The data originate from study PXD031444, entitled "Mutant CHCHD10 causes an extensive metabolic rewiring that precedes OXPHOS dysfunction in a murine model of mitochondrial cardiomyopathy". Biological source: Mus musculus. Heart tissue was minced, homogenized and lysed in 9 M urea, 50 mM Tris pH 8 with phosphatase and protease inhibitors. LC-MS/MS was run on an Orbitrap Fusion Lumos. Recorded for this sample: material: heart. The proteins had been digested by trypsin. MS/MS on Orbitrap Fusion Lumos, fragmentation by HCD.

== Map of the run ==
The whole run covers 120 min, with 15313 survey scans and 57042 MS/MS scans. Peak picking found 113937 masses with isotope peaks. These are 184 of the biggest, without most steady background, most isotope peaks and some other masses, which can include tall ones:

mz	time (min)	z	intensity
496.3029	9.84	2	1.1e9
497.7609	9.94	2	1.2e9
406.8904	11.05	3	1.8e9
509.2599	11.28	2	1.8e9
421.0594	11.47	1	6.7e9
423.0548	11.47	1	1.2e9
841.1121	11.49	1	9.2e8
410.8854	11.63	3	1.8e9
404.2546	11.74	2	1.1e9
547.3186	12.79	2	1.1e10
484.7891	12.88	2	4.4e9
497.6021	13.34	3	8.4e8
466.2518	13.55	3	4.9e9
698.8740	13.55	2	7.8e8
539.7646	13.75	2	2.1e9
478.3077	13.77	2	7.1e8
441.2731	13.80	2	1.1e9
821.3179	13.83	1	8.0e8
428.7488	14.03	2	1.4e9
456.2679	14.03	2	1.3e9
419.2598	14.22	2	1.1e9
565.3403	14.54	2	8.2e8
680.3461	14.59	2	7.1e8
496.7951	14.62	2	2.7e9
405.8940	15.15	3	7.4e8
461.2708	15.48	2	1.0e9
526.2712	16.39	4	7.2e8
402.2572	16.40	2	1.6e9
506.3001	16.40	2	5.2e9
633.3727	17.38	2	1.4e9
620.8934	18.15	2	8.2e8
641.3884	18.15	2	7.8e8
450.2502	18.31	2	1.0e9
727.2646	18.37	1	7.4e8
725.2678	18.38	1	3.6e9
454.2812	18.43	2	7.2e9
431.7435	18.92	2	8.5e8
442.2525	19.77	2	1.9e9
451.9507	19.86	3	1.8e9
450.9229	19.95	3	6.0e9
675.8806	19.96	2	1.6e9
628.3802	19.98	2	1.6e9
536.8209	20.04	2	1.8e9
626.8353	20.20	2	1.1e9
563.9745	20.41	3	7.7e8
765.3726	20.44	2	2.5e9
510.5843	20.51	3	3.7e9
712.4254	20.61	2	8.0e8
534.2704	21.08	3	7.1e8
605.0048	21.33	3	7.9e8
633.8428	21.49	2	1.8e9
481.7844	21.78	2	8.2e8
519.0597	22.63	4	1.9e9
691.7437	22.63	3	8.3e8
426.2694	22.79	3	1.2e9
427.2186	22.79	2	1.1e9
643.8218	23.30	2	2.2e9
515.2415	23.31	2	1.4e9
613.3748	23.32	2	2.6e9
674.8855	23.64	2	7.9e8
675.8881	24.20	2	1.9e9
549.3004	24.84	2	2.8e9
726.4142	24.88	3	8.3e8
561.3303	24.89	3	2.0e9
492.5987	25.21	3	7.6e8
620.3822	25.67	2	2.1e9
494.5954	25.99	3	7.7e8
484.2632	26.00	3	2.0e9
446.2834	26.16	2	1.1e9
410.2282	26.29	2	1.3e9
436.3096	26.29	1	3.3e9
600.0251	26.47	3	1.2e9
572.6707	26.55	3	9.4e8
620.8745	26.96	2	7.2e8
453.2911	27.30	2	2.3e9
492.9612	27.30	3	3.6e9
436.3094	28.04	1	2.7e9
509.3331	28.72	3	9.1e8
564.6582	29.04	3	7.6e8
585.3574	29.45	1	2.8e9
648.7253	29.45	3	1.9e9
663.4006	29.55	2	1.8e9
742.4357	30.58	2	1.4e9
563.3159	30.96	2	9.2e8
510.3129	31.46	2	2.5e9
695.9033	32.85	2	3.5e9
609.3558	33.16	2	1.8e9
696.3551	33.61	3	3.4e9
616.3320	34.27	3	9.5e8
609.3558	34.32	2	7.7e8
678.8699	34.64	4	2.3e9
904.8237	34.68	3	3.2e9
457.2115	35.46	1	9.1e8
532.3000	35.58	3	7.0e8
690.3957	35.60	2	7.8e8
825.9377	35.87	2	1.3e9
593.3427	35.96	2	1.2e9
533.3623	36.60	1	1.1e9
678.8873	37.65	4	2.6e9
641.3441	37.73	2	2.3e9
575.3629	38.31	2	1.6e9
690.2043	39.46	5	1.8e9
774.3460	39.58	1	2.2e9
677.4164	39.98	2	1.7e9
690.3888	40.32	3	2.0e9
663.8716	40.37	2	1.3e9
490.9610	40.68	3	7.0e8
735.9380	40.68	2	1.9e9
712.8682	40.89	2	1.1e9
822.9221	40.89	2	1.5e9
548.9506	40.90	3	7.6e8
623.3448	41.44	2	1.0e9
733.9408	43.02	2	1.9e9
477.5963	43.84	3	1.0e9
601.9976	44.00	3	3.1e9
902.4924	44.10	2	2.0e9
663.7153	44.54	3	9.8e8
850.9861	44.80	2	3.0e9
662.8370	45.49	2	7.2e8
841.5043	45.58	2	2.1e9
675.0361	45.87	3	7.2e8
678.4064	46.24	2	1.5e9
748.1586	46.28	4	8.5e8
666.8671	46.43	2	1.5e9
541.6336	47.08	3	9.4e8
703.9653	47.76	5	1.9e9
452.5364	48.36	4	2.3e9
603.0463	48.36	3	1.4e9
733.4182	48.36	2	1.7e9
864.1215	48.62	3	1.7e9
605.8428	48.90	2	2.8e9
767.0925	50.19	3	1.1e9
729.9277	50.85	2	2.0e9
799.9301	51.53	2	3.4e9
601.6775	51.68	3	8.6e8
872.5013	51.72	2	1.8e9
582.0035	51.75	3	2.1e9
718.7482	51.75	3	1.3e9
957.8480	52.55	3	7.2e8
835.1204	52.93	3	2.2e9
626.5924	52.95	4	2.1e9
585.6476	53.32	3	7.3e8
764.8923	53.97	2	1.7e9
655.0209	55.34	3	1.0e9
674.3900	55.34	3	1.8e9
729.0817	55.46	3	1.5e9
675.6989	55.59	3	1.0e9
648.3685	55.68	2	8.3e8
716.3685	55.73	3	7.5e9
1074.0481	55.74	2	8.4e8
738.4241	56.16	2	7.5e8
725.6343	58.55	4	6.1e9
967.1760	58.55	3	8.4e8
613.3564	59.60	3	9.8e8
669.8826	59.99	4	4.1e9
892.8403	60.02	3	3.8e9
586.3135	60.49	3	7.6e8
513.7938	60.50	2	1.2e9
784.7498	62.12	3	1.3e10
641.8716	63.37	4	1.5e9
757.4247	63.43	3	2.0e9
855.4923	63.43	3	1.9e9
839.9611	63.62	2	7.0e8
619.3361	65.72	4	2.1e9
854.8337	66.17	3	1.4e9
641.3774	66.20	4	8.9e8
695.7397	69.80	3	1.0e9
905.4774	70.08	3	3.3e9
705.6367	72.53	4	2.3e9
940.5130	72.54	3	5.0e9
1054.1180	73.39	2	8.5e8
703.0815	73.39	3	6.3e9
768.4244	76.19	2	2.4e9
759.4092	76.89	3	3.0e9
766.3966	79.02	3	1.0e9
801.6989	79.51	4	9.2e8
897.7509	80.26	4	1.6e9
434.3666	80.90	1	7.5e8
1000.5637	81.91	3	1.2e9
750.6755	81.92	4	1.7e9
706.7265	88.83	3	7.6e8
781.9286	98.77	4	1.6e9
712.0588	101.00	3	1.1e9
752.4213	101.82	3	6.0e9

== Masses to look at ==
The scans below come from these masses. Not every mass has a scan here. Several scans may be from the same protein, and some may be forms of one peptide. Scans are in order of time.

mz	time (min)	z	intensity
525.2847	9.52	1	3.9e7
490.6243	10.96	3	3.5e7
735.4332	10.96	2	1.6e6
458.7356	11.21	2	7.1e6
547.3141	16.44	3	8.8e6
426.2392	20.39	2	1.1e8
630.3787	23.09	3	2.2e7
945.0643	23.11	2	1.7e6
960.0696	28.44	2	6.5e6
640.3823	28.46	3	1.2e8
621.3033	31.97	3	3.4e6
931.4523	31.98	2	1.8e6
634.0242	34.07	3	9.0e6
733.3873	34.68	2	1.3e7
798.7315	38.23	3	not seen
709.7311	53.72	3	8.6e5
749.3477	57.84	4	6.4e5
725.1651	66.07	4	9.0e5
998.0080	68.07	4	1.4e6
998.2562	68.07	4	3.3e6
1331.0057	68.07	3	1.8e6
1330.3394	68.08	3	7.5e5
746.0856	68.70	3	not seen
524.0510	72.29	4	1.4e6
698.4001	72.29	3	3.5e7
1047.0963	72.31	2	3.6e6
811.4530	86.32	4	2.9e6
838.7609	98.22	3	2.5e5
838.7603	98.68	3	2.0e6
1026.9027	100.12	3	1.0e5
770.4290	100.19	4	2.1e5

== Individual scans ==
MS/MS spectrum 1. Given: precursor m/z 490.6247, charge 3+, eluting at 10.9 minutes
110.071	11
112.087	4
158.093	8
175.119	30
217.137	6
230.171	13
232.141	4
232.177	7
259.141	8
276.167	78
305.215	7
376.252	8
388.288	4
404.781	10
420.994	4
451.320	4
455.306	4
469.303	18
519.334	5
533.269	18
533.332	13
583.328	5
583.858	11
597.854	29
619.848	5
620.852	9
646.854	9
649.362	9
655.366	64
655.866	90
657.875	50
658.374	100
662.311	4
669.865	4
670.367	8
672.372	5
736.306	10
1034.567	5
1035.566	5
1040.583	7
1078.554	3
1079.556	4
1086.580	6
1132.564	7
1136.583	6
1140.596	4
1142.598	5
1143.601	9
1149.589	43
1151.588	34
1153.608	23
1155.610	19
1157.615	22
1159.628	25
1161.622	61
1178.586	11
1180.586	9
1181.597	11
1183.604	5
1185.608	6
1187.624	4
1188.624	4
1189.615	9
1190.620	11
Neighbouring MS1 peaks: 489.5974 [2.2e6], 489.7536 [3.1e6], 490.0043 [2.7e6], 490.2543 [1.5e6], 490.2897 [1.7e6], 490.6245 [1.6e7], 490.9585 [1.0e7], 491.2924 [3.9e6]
Annotated peaks: y1 = 175.12 | y2 = 276.17 | y4 = 533.27 | y5 = 662.31 | b1 = 376.25 | b2^2+ = 404.78 | b3^2+ = 469.30 | b4^2+ = 533.33 | b5^2+ = 597.85 | y1-NH3 = 158.09 | y2-NH3 = 259.14 | imm(R-NH3) = 112.09 | cleaved tag = 305.22
Candidates: {"[TMTpro]-AK[TMTpro]EQETR": "secure"}
Protein: Titin (Ttn, A2ASS6)

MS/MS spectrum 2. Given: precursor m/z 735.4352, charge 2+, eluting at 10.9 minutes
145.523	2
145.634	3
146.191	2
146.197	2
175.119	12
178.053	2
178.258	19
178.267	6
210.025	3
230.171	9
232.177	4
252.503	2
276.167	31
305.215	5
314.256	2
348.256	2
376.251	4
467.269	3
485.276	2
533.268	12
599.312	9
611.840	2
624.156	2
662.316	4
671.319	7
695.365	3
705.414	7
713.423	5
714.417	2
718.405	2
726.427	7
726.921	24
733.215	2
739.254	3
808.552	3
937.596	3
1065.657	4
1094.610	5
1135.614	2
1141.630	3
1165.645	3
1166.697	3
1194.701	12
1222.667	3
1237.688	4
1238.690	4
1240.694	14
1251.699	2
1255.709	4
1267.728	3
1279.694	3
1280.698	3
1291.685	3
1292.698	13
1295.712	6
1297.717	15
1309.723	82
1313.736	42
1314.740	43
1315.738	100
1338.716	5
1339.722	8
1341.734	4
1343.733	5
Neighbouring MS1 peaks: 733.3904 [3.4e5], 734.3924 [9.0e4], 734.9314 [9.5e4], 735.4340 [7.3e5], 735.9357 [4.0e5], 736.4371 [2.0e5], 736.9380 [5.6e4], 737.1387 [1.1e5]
The same neutral mass as scan 1, at another charge and at about the same time. Recurring here: scan 1's b1, y1, y2, y4 and y5.
Annotated peaks: y1 = 175.12 | y2 = 276.17 | y4 = 533.27 | y5 = 662.32 | y6 = 1094.61 | b1 = 376.25 | b2 = 808.55 | b3 = 937.60 | b4 = 1065.66 | b5 = 1194.70 | a1 = 348.26 | a5 = 1166.70 | precursor-H2O^2+ = 726.43 | precursor-NH3^2+ = 726.92 | cleaved tag = 305.22
Candidates: {"[TMTpro]-AK[TMTpro]EQETR": "secure"}
Protein: Titin (Ttn, A2ASS6)

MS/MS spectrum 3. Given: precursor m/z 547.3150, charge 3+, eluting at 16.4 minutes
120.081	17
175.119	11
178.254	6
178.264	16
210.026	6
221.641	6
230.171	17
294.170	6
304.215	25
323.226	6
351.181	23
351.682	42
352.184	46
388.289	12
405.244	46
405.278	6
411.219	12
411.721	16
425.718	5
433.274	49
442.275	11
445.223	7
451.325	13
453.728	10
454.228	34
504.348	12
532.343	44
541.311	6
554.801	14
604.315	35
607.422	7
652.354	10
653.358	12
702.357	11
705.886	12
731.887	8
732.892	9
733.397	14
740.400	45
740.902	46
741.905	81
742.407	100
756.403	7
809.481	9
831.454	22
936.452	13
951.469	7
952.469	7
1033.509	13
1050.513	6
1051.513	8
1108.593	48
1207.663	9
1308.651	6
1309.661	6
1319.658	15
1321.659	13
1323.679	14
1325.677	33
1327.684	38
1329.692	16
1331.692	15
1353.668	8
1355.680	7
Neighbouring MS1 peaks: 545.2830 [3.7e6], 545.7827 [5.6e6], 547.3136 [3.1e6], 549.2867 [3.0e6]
Annotated peaks: y1 = 451.33 | y2 = 607.42 | y2^2+ = 304.22 | y4 = 809.48 | y4^2+ = 405.24 | y7 = 1108.59 | y7^2+ = 554.80 | y8 = 1207.66 | b1 = 433.27 | b2 = 532.34 | b5 = 831.45 | b7 = 1033.51 | a1 = 405.28 | a2 = 504.35 | precursor-H2O^3+ = 541.31
Candidates: {"[TMTpro]-QVPSDSDRK[TMTpro]": "secure"}
Protein: LYR motif-containing protein 2 (Lyrm2, Q8R033)

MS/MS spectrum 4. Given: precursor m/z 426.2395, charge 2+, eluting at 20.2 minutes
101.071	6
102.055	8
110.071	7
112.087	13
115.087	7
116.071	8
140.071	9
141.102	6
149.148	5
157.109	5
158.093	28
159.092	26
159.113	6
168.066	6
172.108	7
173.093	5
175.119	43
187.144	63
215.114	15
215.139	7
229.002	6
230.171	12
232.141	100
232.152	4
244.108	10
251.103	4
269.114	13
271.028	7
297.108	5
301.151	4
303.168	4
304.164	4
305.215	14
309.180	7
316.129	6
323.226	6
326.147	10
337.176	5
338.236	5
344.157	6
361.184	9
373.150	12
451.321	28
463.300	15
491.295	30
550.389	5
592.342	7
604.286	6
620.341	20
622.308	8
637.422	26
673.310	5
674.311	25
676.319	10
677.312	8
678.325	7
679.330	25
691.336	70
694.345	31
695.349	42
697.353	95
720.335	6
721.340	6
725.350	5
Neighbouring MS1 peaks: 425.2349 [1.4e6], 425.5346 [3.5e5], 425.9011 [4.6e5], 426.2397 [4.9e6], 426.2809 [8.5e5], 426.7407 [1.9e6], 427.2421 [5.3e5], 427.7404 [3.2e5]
Annotated peaks: none
Candidates: no peptide assigned

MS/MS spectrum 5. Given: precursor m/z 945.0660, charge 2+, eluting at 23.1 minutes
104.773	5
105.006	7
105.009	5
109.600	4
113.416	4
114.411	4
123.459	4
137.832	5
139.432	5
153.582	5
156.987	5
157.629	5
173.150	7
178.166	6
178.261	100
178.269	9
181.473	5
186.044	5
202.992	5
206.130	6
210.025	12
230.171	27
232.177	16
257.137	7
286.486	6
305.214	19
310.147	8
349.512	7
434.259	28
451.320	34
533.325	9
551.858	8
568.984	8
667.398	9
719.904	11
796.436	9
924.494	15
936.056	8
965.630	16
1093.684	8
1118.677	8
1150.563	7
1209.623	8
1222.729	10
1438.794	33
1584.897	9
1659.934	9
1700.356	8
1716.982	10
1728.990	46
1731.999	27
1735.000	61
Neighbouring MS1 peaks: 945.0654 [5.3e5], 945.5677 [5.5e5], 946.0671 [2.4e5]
Annotated peaks: y1 = 451.32 | y3 = 667.40 | y4 = 796.44 | y5 = 924.49 | b1 = 434.26 | b2 = 533.33 | b3 = 965.63 | b4 = 1093.68 | b5 = 1222.73 | b7 = 1438.79 | b7^2+ = 719.90 | precursor-H2O^2+ = 936.06 | cleaved tag = 305.21
Candidates: {"[TMTpro]-EVK[TMTpro]QETDK[TMTpro]": "secure"}
Protein: Titin (Ttn, A2ASS6)

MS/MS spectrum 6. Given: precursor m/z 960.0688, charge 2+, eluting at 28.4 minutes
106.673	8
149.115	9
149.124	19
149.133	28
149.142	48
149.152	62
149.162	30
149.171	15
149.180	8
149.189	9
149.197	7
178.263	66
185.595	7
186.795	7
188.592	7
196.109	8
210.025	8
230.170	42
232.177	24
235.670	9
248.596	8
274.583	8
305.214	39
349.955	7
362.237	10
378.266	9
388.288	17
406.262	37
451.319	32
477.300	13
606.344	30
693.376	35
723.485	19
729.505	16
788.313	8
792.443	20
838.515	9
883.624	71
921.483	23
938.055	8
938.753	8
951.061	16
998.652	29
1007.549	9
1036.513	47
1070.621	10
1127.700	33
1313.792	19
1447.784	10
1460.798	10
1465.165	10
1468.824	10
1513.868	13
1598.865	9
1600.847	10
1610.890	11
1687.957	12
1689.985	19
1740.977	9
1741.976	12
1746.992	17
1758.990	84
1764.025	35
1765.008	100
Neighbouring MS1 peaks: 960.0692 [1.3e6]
Annotated peaks: y1 = 451.32 | y2 = 883.62 | y3 = 998.65 | y4 = 1127.70 | y6 = 1313.79 | y8 = 1513.87 | b1 = 406.26 | b2 = 477.30 | b3 = 606.34 | b4 = 693.38 | b5 = 792.44 | b6 = 921.48 | b7 = 1036.51 | b8 = 1468.82 | a1 = 378.27 | precursor-H2O^2+ = 951.06 | cleaved tag = 305.21
Candidates: {"[TMTpro]-TAESVEDK[TMTpro]K[TMTpro]": "secure"}
Protein: a variant or close relative of Titin (Ttn, A2ASS6)

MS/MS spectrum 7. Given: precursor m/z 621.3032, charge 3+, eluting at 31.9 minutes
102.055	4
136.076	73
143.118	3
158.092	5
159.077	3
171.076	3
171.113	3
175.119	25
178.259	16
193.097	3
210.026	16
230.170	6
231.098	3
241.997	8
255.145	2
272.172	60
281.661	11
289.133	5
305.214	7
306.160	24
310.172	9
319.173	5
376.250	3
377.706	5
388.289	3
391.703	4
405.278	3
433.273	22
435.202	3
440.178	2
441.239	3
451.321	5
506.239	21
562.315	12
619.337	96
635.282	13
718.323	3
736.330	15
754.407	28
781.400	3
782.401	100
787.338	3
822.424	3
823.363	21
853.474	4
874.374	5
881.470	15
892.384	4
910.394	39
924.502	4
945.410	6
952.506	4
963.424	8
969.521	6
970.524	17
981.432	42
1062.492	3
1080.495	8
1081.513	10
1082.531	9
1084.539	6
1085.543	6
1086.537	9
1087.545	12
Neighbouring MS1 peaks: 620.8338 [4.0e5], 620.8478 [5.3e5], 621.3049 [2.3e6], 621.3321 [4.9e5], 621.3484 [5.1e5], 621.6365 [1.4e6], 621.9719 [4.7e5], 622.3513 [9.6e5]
Annotated peaks: y1 = 175.12 | y2 = 306.16 | y3 = 435.20 | y4 = 506.24 | y5 = 635.28 | y6 = 736.33 | y7 = 823.36 | y8 = 910.39 | y9 = 981.43 | y10 = 1080.50 | b1 = 433.27 | b2 = 562.32 | b3 = 619.34 | b4 = 782.40 | b5 = 881.47 | b6 = 952.51 | y1-NH3 = 158.09 | y2-NH3 = 289.13 | y6-H2O = 718.32 | y8-H2O = 892.38 | y9-H2O = 963.42 | y10-H2O = 1062.49 | a1 = 405.28 | a4 = 754.41 | a5 = 853.47 | VA-CO internal = 143.12 | AS internal = 159.08 | VA internal = 171.11 | TE internal = 231.10 | imm(E) = 102.06 | imm(Y) = 136.08 | cleaved tag = 305.21
Candidates: {"[TMTpro]-QEGYVASSTEAEMR": "secure"}
Protein: Titin (Ttn, A2ASS6)

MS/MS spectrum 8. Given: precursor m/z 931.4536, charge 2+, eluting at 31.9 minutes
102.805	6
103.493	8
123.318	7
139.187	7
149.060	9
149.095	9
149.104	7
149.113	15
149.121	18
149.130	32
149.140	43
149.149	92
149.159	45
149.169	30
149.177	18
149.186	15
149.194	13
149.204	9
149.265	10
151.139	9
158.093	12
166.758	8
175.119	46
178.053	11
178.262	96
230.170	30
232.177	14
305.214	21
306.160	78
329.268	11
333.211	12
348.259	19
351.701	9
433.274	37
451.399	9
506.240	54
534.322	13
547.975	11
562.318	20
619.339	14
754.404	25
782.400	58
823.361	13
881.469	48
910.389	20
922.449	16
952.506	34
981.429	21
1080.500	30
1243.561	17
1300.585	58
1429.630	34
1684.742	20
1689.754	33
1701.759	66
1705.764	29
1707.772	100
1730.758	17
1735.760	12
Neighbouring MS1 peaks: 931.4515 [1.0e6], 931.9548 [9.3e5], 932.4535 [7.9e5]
Same neutral mass as scan 7, at another charge and at about the same time. Recurring here: that scan's b6, y1, y2, y4, y7, y8, y9 and y10.
Annotated peaks: y1 = 175.12 | y2 = 306.16 | y4 = 506.24 | y7 = 823.36 | y8 = 910.39 | y9 = 981.43 | y10 = 1080.50 | y11 = 1243.56 | y12 = 1300.59 | y13 = 1429.63 | b1 = 433.27 | b2 = 562.32 | b3 = 619.34 | b4 = 782.40 | b5 = 881.47 | b6 = 952.51 | y1-NH3 = 158.09 | a2 = 534.32 | a4 = 754.40 | precursor-H2O^2+ = 922.45 | cleaved tag = 305.21
Candidates: {"[TMTpro]-QEGYVASSTEAEMR": "secure"}
Protein: Titin (Ttn, A2ASS6)

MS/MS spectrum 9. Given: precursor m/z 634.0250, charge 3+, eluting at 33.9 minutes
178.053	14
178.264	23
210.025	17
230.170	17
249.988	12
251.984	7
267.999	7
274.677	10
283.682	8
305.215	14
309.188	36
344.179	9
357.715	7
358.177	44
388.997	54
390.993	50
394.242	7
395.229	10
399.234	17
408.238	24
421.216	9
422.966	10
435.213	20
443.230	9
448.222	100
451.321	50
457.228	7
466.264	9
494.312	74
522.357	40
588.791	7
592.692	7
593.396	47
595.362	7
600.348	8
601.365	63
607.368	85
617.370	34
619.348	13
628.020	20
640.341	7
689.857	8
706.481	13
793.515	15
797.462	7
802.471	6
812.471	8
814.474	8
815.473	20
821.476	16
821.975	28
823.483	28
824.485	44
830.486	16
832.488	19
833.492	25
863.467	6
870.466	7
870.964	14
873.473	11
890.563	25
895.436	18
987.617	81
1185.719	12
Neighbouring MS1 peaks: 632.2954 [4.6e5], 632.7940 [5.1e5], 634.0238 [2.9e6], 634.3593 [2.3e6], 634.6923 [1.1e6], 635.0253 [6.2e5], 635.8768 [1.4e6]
Annotated peaks: y1 = 451.32 | y2 = 522.36 | y3 = 593.40 | y4 = 706.48 | y5 = 793.52 | y6 = 890.56 | y7 = 987.62 | y7^2+ = 494.31 | y9 = 1185.72 | b2^2+ = 274.68 | b3^2+ = 358.18 | b5^2+ = 457.23 | b10^2+ = 689.86 | b3-H3PO4 = 617.37 | b3-H3PO4^2+ = 309.19 | b4-H3PO4^2+ = 357.72 | b5-H3PO4 = 815.47 | b5-H2O = 895.44 | b5-H3PO4^2+ = 408.24 | b5-H2O^2+ = 448.22 | b8-H2O^2+ = 588.79 | precursor-H3PO4^3+ = 601.37 | precursor-H2O^3+ = 628.02 | PPSI internal = 395.23 | PPSIA internal = 466.26 | cleaved tag = 305.22
Candidates: {"[TMTpro]-SRS[Phospho]PTPPSIAAK[TMTpro]": "probable"}
Protein: Titin (Ttn, A2ASS6)

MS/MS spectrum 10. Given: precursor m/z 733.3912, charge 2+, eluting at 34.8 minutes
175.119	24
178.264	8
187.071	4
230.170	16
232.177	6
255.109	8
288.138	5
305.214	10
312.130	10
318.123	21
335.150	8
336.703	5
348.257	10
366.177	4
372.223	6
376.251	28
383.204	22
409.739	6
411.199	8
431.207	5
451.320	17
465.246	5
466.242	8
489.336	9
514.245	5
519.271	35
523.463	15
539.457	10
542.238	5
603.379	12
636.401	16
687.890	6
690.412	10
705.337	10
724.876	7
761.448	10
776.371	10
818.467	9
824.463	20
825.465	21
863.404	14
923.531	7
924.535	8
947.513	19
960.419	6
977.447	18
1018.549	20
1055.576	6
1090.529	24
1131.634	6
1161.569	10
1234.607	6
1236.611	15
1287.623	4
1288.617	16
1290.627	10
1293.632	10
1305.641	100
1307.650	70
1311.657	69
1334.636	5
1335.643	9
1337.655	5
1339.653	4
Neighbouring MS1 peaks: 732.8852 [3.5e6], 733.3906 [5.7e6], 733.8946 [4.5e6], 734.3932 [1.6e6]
Annotated peaks: y1 = 175.12 | y2 = 335.15 | y4 = 519.27 | y6 = 705.34 | y7 = 776.37 | y8 = 863.40 | y9 = 977.45 | y10 = 1090.53 | b1 = 376.25 | b2 = 489.34 | b3 = 603.38 | b4 = 690.41 | b5 = 761.45 | b6 = 818.47 | b7 = 947.51 | b8 = 1018.55 | b9 = 1131.63 | y2-NH3 = 318.12 | y3-NH3 = 431.21 | y9-NH3 = 960.42 | a1 = 348.26 | precursor-NH3^2+ = 724.88 | cleaved tag = 305.21
Candidates: {"[TMTpro]-ALNSAGEAIC[Carbamidomethyl]R": "secure"}
Protein: a variant or close relative of Titin (Ttn, A2ASS6)

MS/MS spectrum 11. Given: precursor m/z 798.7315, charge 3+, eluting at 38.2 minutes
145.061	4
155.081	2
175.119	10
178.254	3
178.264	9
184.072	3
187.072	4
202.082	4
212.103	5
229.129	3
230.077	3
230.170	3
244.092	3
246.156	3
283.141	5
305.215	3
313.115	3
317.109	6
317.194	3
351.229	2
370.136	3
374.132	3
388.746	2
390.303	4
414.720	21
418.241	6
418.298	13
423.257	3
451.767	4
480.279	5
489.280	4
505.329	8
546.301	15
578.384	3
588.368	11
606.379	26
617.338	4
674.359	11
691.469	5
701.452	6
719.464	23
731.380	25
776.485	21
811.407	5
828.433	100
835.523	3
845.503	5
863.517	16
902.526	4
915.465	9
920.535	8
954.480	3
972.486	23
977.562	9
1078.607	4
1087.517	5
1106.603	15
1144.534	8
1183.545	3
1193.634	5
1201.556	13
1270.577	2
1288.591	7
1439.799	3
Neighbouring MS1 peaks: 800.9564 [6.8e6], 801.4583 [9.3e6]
Annotated peaks: y1 = 175.12 | y2 = 246.16 | y3 = 317.19 | y4 = 418.24 | y5 = 489.28 | y6 = 546.30 | y7 = 617.34 | y8 = 674.36 | y9 = 731.38 | y10 = 828.43 | y10^2+ = 414.72 | y11 = 915.47 | y12 = 972.49 | y13 = 1087.52 | y14 = 1144.53 | y15 = 1201.56 | y16 = 1288.59 | b1 = 418.30 | b2 = 505.33 | b3 = 606.38 | b4 = 719.46 | b5 = 776.49 | b6 = 863.52 | b7 = 920.54 | b8 = 977.56 | b9 = 1106.60 | b10 = 1193.63 | y2-NH3 = 229.13 | y10-NH3 = 811.41 | y12-H2O = 954.48 | y15-H2O = 1183.55 | y16-H2O = 1270.58 | b3-H2O = 588.37 | b4-H2O = 701.45 | b6-H2O = 845.50 | b7-H2O = 902.53 | a1 = 390.30 | a3 = 578.38 | a4 = 691.47 | a6 = 835.52 | a9 = 1078.61 | GS internal = 145.06 | PG internal = 155.08 | GSG-H2O internal = 184.07 | GE internal = 187.07 | GSG internal = 202.08 | PGG internal = 212.10 | GGD internal = 230.08 | GGE internal = 244.09 | PGGA internal = 283.14 | SGGD internal = 317.11 | cleaved tag = 305.22
Candidates: {"[TMTpro]-LSTLGSGGESGGDGSPGGAGATAAR": "secure"}
Protein: Membrane-associated progesterone receptor component 2 (Pgrmc2, Q80UU9)

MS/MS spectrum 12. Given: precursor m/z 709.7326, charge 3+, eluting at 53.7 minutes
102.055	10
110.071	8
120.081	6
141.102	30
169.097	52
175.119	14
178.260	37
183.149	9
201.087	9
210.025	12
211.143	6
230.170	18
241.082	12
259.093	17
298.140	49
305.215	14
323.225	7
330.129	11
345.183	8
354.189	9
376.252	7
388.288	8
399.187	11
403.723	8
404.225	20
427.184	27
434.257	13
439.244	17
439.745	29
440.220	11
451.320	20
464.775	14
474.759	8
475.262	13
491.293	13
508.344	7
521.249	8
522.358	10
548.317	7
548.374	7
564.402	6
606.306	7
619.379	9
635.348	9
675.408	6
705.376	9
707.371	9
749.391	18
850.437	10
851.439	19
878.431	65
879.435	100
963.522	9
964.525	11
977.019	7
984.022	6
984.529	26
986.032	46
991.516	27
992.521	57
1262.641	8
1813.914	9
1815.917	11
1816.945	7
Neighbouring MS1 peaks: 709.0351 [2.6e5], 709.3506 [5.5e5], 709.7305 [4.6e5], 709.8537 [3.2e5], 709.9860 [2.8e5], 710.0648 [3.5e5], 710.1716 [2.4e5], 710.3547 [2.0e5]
Annotated peaks: y1 = 175.12 | y4 = 521.25 | b1 = 434.26 | b3 = 675.41 | imm(E) = 102.06 | cleaved tag = 305.22
Candidates: {"[TMTpro]-ELQK[TMTpro]ELQEQMSR": "probable"}
Protein: eIF5-mimic protein 2 (Bzw1, Q9CQC6)

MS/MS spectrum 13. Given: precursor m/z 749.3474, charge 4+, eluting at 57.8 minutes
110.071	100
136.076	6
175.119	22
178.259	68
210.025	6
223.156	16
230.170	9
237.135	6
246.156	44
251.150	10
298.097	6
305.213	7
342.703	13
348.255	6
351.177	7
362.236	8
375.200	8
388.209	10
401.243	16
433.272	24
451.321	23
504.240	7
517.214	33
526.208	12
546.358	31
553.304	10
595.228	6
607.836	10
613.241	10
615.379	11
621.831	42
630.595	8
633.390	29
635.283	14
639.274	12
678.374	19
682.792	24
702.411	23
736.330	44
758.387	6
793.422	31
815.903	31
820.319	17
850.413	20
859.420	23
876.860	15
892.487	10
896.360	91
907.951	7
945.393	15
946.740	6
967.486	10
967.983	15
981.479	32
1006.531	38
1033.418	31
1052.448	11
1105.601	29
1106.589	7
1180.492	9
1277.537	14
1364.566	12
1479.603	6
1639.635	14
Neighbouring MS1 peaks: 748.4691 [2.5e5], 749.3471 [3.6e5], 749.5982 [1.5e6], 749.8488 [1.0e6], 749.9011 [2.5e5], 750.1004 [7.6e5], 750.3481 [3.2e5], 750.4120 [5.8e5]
Annotated peaks: y1 = 175.12 | y2 = 246.16 | y3 = 375.20 | y4 = 504.24 | y5 = 635.28 | y6 = 736.33 | y7 = 896.36 | y8 = 1033.42 | y8^2+ = 517.21 | y9 = 1180.49 | y10 = 1277.54 | y10^2+ = 639.27 | y11 = 1364.57 | y11^2+ = 682.79 | y12 = 1479.60 | y13 = 1639.64 | y13^2+ = 820.32 | y14^2+ = 876.86 | y15^2+ = 945.39 | y15^3+ = 630.60 | b1 = 362.24 | b2 = 433.27 | b3 = 546.36 | b4 = 633.39 | b5 = 793.42 | b6 = 892.49 | b7 = 1006.53 | b8 = 1105.60 | b9^2+ = 621.83 | b10^2+ = 678.37 | b11^2+ = 758.39 | b12^2+ = 815.90 | b13^2+ = 859.42 | b14^2+ = 907.95 | b15^2+ = 981.48 | b4-H2O = 615.38 | b13-H2O^2+ = 850.41 | HI-CO internal = 223.16 | VH internal = 237.14 | HI internal = 251.15 | HC[Carbamidomethyl] internal = 298.10 | NVH internal = 351.18 | HIC[Carbamidomethyl]D internal = 526.21 | imm(H) = 110.07 | cleaved tag = 305.21
Candidates: {"[TMTpro]-GAISC[Carbamidomethyl]VNVHIC[Carbamidomethyl]DSPFHC[Carbamidomethyl]TMEEAR": "secure"}
Protein: Inorganic pyrophosphatase 2, mitochondrial (Ppa2, Q91VM9)

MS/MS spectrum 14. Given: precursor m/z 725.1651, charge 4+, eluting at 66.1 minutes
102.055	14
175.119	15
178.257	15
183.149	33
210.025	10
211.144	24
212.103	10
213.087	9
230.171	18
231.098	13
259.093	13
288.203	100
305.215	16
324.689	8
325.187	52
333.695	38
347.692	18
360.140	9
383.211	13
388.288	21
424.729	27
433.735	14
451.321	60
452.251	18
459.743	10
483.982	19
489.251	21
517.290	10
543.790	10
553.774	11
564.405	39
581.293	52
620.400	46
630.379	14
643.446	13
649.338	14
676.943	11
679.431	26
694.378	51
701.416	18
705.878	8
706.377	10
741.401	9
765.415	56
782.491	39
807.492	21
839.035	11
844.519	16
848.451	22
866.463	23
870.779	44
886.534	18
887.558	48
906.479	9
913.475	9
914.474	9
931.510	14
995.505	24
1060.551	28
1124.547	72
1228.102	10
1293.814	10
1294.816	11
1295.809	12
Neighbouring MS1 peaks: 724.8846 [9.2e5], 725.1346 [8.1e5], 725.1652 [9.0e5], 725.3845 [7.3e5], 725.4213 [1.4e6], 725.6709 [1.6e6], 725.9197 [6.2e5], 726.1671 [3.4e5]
Annotated peaks: y1 = 451.32 | y2 = 564.41 | y3 = 679.43 | y4 = 807.49 | y5^2+ = 620.40 | y6^2+ = 676.94 | y7^3+ = 483.98 | y8^2+ = 782.49 | y9^2+ = 839.04 | y10^2+ = 887.56 | b1 = 452.25 | b2 = 581.29 | b3 = 694.38 | b4 = 765.42 | b5 = 866.46 | b6 = 995.51 | b7 = 1124.55 | b3-CH4SO = 630.38 | b4-CH4SO = 701.42 | b5-H2O = 848.45 | b6-CH4SO = 931.51 | b7-CH4SO = 1060.55 | PL-CO internal = 183.15 | PL internal = 211.14 | NP internal = 212.10 | TE-H2O internal = 213.09 | TE internal = 231.10 | EE internal = 259.09 | PLN internal = 325.19 | TEE internal = 360.14 | PIK[TMTpro] internal = 643.45 | PIK[TMTpro]QD internal = 886.53 | imm(E) = 102.06 | cleaved tag = 305.22
Candidates: {"[TMTpro]-M[Oxidation]EIATEEPLNPIK[TMTpro]QDIK[TMTpro]": "probable"}
Protein: Inorganic pyrophosphatase 2, mitochondrial (Ppa2, Q91VM9)

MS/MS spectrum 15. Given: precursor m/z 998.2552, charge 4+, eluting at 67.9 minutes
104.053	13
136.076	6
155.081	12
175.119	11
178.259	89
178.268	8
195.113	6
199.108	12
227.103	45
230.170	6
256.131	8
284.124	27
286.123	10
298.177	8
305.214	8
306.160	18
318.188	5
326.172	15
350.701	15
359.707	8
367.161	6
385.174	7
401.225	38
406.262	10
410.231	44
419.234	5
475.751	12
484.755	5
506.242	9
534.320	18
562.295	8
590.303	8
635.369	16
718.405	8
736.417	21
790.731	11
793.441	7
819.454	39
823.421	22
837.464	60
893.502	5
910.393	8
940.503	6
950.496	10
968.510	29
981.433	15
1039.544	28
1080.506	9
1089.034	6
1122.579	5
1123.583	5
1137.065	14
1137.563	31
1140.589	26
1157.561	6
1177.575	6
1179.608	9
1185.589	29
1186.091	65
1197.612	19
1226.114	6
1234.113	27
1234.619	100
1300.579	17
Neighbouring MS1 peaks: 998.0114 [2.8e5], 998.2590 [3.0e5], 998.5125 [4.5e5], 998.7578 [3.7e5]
Annotated peaks: y1 = 175.12 | y2 = 306.16 | y4 = 506.24 | y8 = 910.39 | y9 = 981.43 | y10 = 1080.51 | y12 = 1300.58 | y17^2+ = 1137.07 | y18^2+ = 1185.59 | y18^3+ = 790.73 | y19^2+ = 1234.11 | b1 = 406.26 | b2 = 534.32 | b3 = 635.37 | b4 = 736.42 | b5 = 837.46 | b6 = 968.51 | b7 = 1039.54 | b8 = 1140.59 | b9 = 1197.61 | b4-H2O = 718.41 | b5-H2O = 819.45 | b6-H2O = 950.50 | b8-H2O = 1122.58 | b9-H2O = 1179.61 | GP internal = 155.08 | PP internal = 195.11 | PE-CO internal = 199.11 | PE internal = 227.10 | TGP internal = 256.13 | GPE internal = 284.12 | PEV internal = 326.17 | TGPE internal = 385.17 | imm(M) = 104.05 | imm(Y) = 136.08 | cleaved tag = 305.21 | b8-H2O iso1 = 1123.58 | y17^2+ iso1 = 1137.56 | y18^2+ iso1 = 1186.09 | y19^2+ iso1 = 1234.62
Candidates: {"[TMTpro]-TQTTTMATGPEVPPPWK[TMTpro]QEGYVASSTEAEMR as its M+1 isotope": "secure"}
Protein: Titin (Ttn, A2ASS6)

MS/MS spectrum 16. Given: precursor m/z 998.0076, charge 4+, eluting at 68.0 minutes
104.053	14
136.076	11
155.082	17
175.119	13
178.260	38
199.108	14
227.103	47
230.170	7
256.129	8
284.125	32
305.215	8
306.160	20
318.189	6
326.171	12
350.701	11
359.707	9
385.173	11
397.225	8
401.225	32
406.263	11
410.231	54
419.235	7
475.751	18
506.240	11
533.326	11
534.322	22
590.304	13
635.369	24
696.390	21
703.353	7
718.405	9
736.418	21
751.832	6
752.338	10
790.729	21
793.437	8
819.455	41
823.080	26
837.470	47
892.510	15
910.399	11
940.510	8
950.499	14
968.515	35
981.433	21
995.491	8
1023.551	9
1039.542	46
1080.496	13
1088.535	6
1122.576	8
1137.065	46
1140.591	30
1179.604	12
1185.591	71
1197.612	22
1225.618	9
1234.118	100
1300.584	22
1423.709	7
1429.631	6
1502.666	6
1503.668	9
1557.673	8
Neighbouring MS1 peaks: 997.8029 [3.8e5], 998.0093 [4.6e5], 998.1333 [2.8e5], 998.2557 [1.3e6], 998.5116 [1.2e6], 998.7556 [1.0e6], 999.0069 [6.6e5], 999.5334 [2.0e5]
Relative to scan 8, the neutral mass is about 2127.11 Da heavier. The peaks in common include scan 8's y1, y2, y4, y8, y9, y10, y12 and y13.
Annotated peaks: y1 = 175.12 | y2 = 306.16 | y4 = 506.24 | y8 = 910.40 | y9 = 981.43 | y10 = 1080.50 | y12 = 1300.58 | y13 = 1429.63 | y15^2+ = 995.49 | y16^2+ = 1088.54 | y17^2+ = 1137.07 | y18^2+ = 1185.59 | y18^3+ = 790.73 | y19^2+ = 1234.12 | y19^3+ = 823.08 | b1 = 406.26 | b2 = 534.32 | b3 = 635.37 | b4 = 736.42 | b5 = 837.47 | b6 = 968.52 | b7 = 1039.54 | b8 = 1140.59 | b9 = 1197.61 | b11 = 1423.71 | b4-H2O = 718.41 | b5-H2O = 819.46 | b6-H2O = 950.50 | b8-H2O = 1122.58 | b9-H2O = 1179.60 | a6 = 940.51 | GP internal = 155.08 | PE-CO internal = 199.11 | PE internal = 227.10 | TGP internal = 256.13 | GPE internal = 284.13 | PEV internal = 326.17 | TGPE internal = 385.17 | imm(M) = 104.05 | imm(Y) = 136.08 | cleaved tag = 305.22
Candidates: {"[TMTpro]-TQTTTMATGPEVPPPWK[TMTpro]QEGYVASSTEAEMR": "secure"}
Protein: Titin (Ttn, A2ASS6)

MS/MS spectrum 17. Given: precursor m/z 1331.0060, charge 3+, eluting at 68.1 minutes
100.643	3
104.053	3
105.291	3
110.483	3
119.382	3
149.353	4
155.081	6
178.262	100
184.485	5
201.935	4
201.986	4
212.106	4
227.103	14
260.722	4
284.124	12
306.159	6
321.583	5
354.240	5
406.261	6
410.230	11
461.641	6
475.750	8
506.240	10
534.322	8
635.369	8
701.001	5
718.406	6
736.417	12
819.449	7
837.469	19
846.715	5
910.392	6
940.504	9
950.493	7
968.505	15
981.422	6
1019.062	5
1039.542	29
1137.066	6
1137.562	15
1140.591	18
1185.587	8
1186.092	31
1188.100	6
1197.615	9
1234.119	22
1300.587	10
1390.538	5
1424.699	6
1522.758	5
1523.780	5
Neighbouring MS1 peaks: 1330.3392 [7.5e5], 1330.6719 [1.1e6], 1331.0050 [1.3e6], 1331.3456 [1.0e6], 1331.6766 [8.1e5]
Annotated peaks: y2 = 306.16 | y4 = 506.24 | y8 = 910.39 | y9 = 981.42 | y12 = 1300.59 | y17^2+ = 1137.07 | y18^2+ = 1185.59 | y19^2+ = 1234.12 | b1 = 406.26 | b2 = 534.32 | b3 = 635.37 | b4 = 736.42 | b5 = 837.47 | b6 = 968.51 | b7 = 1039.54 | b8 = 1140.59 | b9 = 1197.62 | b4-H2O = 718.41 | b5-H2O = 819.45 | b6-H2O = 950.49 | a6 = 940.50 | GP internal = 155.08 | PE internal = 227.10 | GPE internal = 284.12 | imm(M) = 104.05 | y17^2+ iso1 = 1137.56 | y18^2+ iso1 = 1186.09
Candidates: {"[TMTpro]-TQTTTMATGPEVPPPWK[TMTpro]QEGYVASSTEAEMR as its M+2 isotope": "secure"}
Protein: Titin (Ttn, A2ASS6)

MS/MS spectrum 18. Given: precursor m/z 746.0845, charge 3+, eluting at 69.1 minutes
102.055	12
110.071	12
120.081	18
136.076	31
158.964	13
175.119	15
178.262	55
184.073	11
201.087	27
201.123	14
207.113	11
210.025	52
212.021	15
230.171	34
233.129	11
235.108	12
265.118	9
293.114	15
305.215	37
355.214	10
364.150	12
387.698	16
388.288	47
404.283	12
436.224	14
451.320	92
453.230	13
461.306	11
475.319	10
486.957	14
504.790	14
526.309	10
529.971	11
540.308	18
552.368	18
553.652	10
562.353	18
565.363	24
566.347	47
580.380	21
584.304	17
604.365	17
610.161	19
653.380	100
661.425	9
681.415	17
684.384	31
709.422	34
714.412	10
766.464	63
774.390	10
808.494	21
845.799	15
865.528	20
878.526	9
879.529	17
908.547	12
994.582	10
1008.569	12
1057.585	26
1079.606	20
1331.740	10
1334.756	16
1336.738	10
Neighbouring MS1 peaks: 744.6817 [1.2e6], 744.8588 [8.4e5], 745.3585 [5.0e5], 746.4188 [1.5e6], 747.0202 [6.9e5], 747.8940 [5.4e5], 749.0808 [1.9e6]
Annotated peaks: y1 = 451.32 | y2 = 566.35 | y3 = 653.38 | y4 = 766.46 | y5 = 865.53 | y6 = 994.58 | b2 = 580.38 | b3 = 709.42 | b3^2+ = 355.21 | b4 = 808.49 | b5 = 879.53 | b6 = 1008.57 | b6^2+ = 504.79 | b7 = 1079.61 | b7^2+ = 540.31 | AE internal = 201.09 | LS internal = 201.12 | AY-CO internal = 207.11 | AY internal = 235.11 | YE-CO internal = 265.12 | YE internal = 293.11 | EAY internal = 364.15 | K[TMTpro]E internal = 562.35 | K[TMTpro]EV internal = 661.43 | imm(E) = 102.06 | imm(F) = 120.08 | imm(Y) = 136.08 | cleaved tag = 305.22
Candidates: {"FK[TMTpro]EVAEAYEVLSDK[TMTpro]": "secure"}
Protein: DnaJ homolog subfamily B member 2 (Dnajb2, Q9QYI5)

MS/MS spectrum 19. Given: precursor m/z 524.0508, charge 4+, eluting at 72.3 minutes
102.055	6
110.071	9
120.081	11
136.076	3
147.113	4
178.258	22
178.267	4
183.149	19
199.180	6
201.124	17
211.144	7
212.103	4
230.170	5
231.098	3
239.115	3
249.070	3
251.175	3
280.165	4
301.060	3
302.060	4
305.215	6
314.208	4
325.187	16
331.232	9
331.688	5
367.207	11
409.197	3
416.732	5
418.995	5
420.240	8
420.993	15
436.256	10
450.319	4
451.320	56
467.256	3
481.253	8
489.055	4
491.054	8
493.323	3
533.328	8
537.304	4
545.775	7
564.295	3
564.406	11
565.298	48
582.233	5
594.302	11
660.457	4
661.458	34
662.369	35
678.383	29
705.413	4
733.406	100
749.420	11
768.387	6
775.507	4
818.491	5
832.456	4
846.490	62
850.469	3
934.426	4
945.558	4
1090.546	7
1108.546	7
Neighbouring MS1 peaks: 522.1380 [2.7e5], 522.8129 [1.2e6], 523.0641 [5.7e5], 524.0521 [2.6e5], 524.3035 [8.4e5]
Annotated peaks: y1 = 451.32 | y2 = 564.41 | y3 = 661.46 | y3^2+ = 331.23 | y4 = 775.51 | y6^2+ = 493.32 | b1 = 436.26 | b2 = 565.30 | b3 = 678.38 | b4 = 749.42 | b5 = 850.47 | b7 = 1108.55 | b5-H2O = 832.46 | b7-H2O = 1090.55 | a2 = 537.30 | PLN internal = 325.19 | imm(E) = 102.06 | cleaved tag = 305.22
Candidates: {"[TMTpro]-MEIATEEPLNPIK[TMTpro]": "secure"}
Protein: Inorganic pyrophosphatase 2, mitochondrial (Ppa2, Q91VM9)

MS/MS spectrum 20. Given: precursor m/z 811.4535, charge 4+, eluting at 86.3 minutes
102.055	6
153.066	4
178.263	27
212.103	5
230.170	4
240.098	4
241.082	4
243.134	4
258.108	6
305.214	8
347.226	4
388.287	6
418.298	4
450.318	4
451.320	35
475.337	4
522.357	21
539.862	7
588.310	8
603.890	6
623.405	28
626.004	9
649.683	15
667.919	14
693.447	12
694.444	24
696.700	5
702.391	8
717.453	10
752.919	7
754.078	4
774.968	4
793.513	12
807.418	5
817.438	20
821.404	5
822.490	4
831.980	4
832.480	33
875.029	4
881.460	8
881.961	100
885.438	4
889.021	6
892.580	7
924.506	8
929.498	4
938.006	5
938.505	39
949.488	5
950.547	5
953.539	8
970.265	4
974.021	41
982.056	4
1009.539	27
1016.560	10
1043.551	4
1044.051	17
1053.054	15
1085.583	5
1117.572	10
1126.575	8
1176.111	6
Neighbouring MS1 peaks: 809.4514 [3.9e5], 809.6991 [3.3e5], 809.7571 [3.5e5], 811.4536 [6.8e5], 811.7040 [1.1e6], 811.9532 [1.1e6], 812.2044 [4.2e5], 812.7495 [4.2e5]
Annotated peaks: y1 = 451.32 | y2 = 522.36 | y3 = 623.41 | y4 = 694.44 | y5 = 793.51 | y6 = 892.58 | b1 = 418.30 | b9^2+ = 702.39 | b10^2+ = 752.92 | b11^2+ = 817.44 | b12^2+ = 881.96 | b13^2+ = 938.51 | b14^2+ = 974.02 | b15^2+ = 1009.54 | b16^2+ = 1053.05 | b17^2+ = 1126.58 | b18^2+ = 1176.11 | b13-H2O^2+ = 929.50 | b16-H2O^2+ = 1044.05 | b17-H2O^2+ = 1117.57 | QE-H2O internal = 240.10 | EI internal = 243.13 | QE internal = 258.11 | imm(E) = 102.06 | cleaved tag = 305.21
Candidates: {"[TMTpro]-ITQETIRQETEEIAASM[Oxidation]VVVATAK[TMTpro]": "secure"}
Protein: Titin (Ttn, A2ASS6)

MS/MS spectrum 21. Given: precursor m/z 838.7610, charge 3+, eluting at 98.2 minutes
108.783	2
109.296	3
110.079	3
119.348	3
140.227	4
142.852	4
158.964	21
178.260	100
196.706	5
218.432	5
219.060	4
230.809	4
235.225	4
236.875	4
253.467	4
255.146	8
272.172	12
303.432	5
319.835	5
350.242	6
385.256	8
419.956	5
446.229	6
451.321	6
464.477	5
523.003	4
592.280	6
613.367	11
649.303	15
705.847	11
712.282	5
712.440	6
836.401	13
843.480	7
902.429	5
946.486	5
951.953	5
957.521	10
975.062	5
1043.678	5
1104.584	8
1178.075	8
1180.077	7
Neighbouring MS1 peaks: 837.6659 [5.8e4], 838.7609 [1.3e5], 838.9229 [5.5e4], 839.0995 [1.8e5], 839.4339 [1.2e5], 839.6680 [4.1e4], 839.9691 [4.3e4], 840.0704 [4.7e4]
Annotated peaks: y2 = 272.17 | y3 = 385.26 | y5 = 613.37 | y6 = 712.44 | y7 = 843.48 | y8 = 957.52 | y9 = 1104.58 | b5^2+ = 446.23 | b7^2+ = 592.28 | b8^2+ = 649.30 | b9^2+ = 705.85 | b11^2+ = 836.40 | y2-NH3 = 255.15
Candidates: {"[TMTpro]-ARN[Deamidated]DEYENLFNMVVEIPR": "probable"}
Protein: Inorganic pyrophosphatase 2, mitochondrial (Ppa2, Q91VM9)

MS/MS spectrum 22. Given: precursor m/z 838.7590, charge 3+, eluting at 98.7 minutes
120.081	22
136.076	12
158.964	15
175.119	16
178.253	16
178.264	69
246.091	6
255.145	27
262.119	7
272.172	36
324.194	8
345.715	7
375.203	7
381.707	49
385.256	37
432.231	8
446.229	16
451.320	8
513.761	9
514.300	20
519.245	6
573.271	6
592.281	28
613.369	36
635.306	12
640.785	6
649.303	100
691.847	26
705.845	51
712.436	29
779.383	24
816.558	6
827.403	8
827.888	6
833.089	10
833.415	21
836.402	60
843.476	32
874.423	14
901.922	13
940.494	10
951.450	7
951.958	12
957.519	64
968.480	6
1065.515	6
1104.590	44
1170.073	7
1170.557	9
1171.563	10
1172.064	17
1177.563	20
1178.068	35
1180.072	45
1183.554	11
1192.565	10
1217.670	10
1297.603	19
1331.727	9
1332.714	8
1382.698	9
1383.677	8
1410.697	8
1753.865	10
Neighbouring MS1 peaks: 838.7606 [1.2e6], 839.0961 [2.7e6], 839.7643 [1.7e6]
Same precursor as scan 21. Shared peaks include scan 21's b11^2+, y2, y3, y5, y6, y7, y8 and y9.
Annotated peaks: y1 = 175.12 | y2 = 272.17 | y3 = 385.26 | y4 = 514.30 | y5 = 613.37 | y6 = 712.44 | y7 = 843.48 | y8 = 957.52 | y9 = 1104.59 | y10 = 1217.67 | y11 = 1331.73 | b3^2+ = 324.19 | b4^2+ = 381.71 | b5^2+ = 446.23 | b7 = 1183.55 | b7^2+ = 592.28 | b8 = 1297.60 | b8^2+ = 649.30 | b9^2+ = 705.85 | b10^2+ = 779.38 | b11^2+ = 836.40 | b12^2+ = 901.92 | b13^2+ = 951.45 | b15^2+ = 1065.52 | y2-NH3 = 255.15 | y8-NH3 = 940.49 | b5-NH3 = 874.42 | b6-NH3^2+ = 519.25 | b8-NH3^2+ = 640.79 | b11-H2O^2+ = 827.40 | b11-NH3^2+ = 827.89 | precursor-NH3^3+ = 833.09 | NM internal = 246.09 | FN internal = 262.12 | NLF internal = 375.20 | imm(F) = 120.08 | imm(Y) = 136.08 | b13^2+ iso1 = 951.96
Candidates: {"[TMTpro]-ARN[Deamidated]DEYENLFNMVVEIPR": "secure"}
Protein: Inorganic pyrophosphatase 2, mitochondrial (Ppa2, Q91VM9)

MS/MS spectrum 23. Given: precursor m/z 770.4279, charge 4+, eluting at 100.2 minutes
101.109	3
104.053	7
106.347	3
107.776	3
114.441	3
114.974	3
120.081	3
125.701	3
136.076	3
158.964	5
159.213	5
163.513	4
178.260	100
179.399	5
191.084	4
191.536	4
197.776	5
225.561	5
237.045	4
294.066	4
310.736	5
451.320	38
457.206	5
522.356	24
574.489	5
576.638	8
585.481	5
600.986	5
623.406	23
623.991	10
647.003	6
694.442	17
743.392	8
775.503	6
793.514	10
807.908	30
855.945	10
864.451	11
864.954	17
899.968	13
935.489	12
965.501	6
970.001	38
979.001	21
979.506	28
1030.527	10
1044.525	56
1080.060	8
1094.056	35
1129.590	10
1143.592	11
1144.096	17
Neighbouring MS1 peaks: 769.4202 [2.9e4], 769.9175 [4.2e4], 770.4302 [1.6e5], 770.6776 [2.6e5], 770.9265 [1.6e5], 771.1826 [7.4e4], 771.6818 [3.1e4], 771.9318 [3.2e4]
Relative to scan 20, this peptide measures about 164.10 Da lighter. Recurring here: that scan's y1, y2, y3, y4 and y5. Moved by the same mass, divided by the ion's charge: that scan's b17^2+ to 1044.53 (b18^2+ here), b18^2+ to 1094.06 (b19^2+ here).
Annotated peaks: y1 = 451.32 | y2 = 522.36 | y3 = 623.41 | y4 = 694.44 | y5 = 793.51 | b12^2+ = 743.39 | b13^2+ = 807.91 | b14^2+ = 864.45 | b14^3+ = 576.64 | b15^2+ = 899.97 | b16^2+ = 935.49 | b16^3+ = 623.99 | b17^2+ = 979.00 | b18^2+ = 1044.53 | b19^2+ = 1094.06 | b20^2+ = 1143.59 | y5-H2O = 775.50 | b14-NH3^2+ = 855.95 | b17-H2O^2+ = 970.00 | imm(M) = 104.05 | b14^2+ iso1 = 864.95 | b17^2+ iso1 = 979.51 | b20^2+ iso1 = 1144.10
Candidates: {"RITQETIRQETEEIAASMVVVATAK[TMTpro]": "secure"}
Protein: Titin (Ttn, A2ASS6)

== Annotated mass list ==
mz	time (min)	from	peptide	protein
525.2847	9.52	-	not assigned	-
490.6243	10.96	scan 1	[TMTpro]-AK[TMTpro]EQETR	Ttn
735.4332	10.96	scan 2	[TMTpro]-AK[TMTpro]EQETR	Ttn
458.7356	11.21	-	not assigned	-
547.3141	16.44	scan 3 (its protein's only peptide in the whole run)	[TMTpro]-QVPSDSDRK[TMTpro]	Lyrm2 (rests on one peptide)
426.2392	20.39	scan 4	not assigned	-
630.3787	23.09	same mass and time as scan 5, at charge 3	[TMTpro]-EVK[TMTpro]QETDK[TMTpro]	Ttn
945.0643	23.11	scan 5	[TMTpro]-EVK[TMTpro]QETDK[TMTpro]	Ttn
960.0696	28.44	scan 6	[TMTpro]-TAESVEDK[TMTpro]K[TMTpro]	a variant or close relative of Ttn
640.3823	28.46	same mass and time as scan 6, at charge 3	[TMTpro]-TAESVEDK[TMTpro]K[TMTpro]	a variant or close relative of Ttn
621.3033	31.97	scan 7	[TMTpro]-QEGYVASSTEAEMR	Ttn
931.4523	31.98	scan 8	[TMTpro]-QEGYVASSTEAEMR	Ttn
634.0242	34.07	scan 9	[TMTpro]-SRS[Phospho]PTPPSIAAK[TMTpro]	Ttn
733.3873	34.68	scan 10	[TMTpro]-ALNSAGEAIC[Carbamidomethyl]R	a variant or close relative of Ttn
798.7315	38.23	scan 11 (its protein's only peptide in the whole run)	[TMTpro]-LSTLGSGGESGGDGSPGGAGATAAR	Pgrmc2 (rests on one peptide)
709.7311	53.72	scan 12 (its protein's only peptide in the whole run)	[TMTpro]-ELQK[TMTpro]ELQEQMSR	Bzw1 (rests on one peptide)
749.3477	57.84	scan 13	[TMTpro]-GAISC[Carbamidomethyl]VNVHIC[Carbamidomethyl]DSPFHC[Carbamidomethyl]TMEEAR	Ppa2
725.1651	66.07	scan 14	[TMTpro]-M[Oxidation]EIATEEPLNPIK[TMTpro]QDIK[TMTpro]	Ppa2
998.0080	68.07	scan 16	[TMTpro]-TQTTTMATGPEVPPPWK[TMTpro]QEGYVASSTEAEMR	Ttn
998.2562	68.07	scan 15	[TMTpro]-TQTTTMATGPEVPPPWK[TMTpro]QEGYVASSTEAEMR as its M+1 isotope	Ttn
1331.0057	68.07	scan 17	[TMTpro]-TQTTTMATGPEVPPPWK[TMTpro]QEGYVASSTEAEMR as its M+2 isotope	Ttn
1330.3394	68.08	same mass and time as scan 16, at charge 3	[TMTpro]-TQTTTMATGPEVPPPWK[TMTpro]QEGYVASSTEAEMR	Ttn
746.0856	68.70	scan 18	FK[TMTpro]EVAEAYEVLSDK[TMTpro]	Dnajb2
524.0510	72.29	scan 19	[TMTpro]-MEIATEEPLNPIK[TMTpro]	Ppa2
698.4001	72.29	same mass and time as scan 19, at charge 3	[TMTpro]-MEIATEEPLNPIK[TMTpro]	Ppa2
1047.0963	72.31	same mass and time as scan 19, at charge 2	[TMTpro]-MEIATEEPLNPIK[TMTpro]	Ppa2
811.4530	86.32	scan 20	[TMTpro]-ITQETIRQETEEIAASM[Oxidation]VVVATAK[TMTpro]	Ttn
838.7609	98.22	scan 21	[TMTpro]-ARN[Deamidated]DEYENLFNMVVEIPR	Ppa2
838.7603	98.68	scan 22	[TMTpro]-ARN[Deamidated]DEYENLFNMVVEIPR	Ppa2
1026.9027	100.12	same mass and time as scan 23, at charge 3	RITQETIRQETEEIAASMVVVATAK[TMTpro]	Ttn
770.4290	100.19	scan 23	RITQETIRQETEEIAASMVVVATAK[TMTpro]	Ttn

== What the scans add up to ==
- Scans 1, 2, 5, 6, 7, 8, 9, 10, 15, 16, 17, 20 and 23: 9 peptides of Titin (Ttn, A2ASS6) or of its close relatives.
- Scans 13, 14, 19, 21 and 22: 4 peptides of Inorganic pyrophosphatase 2, mitochondrial (Ppa2, Q91VM9). These scans cover residues 78-95, 101-117 and 281-303 of its 330 residues.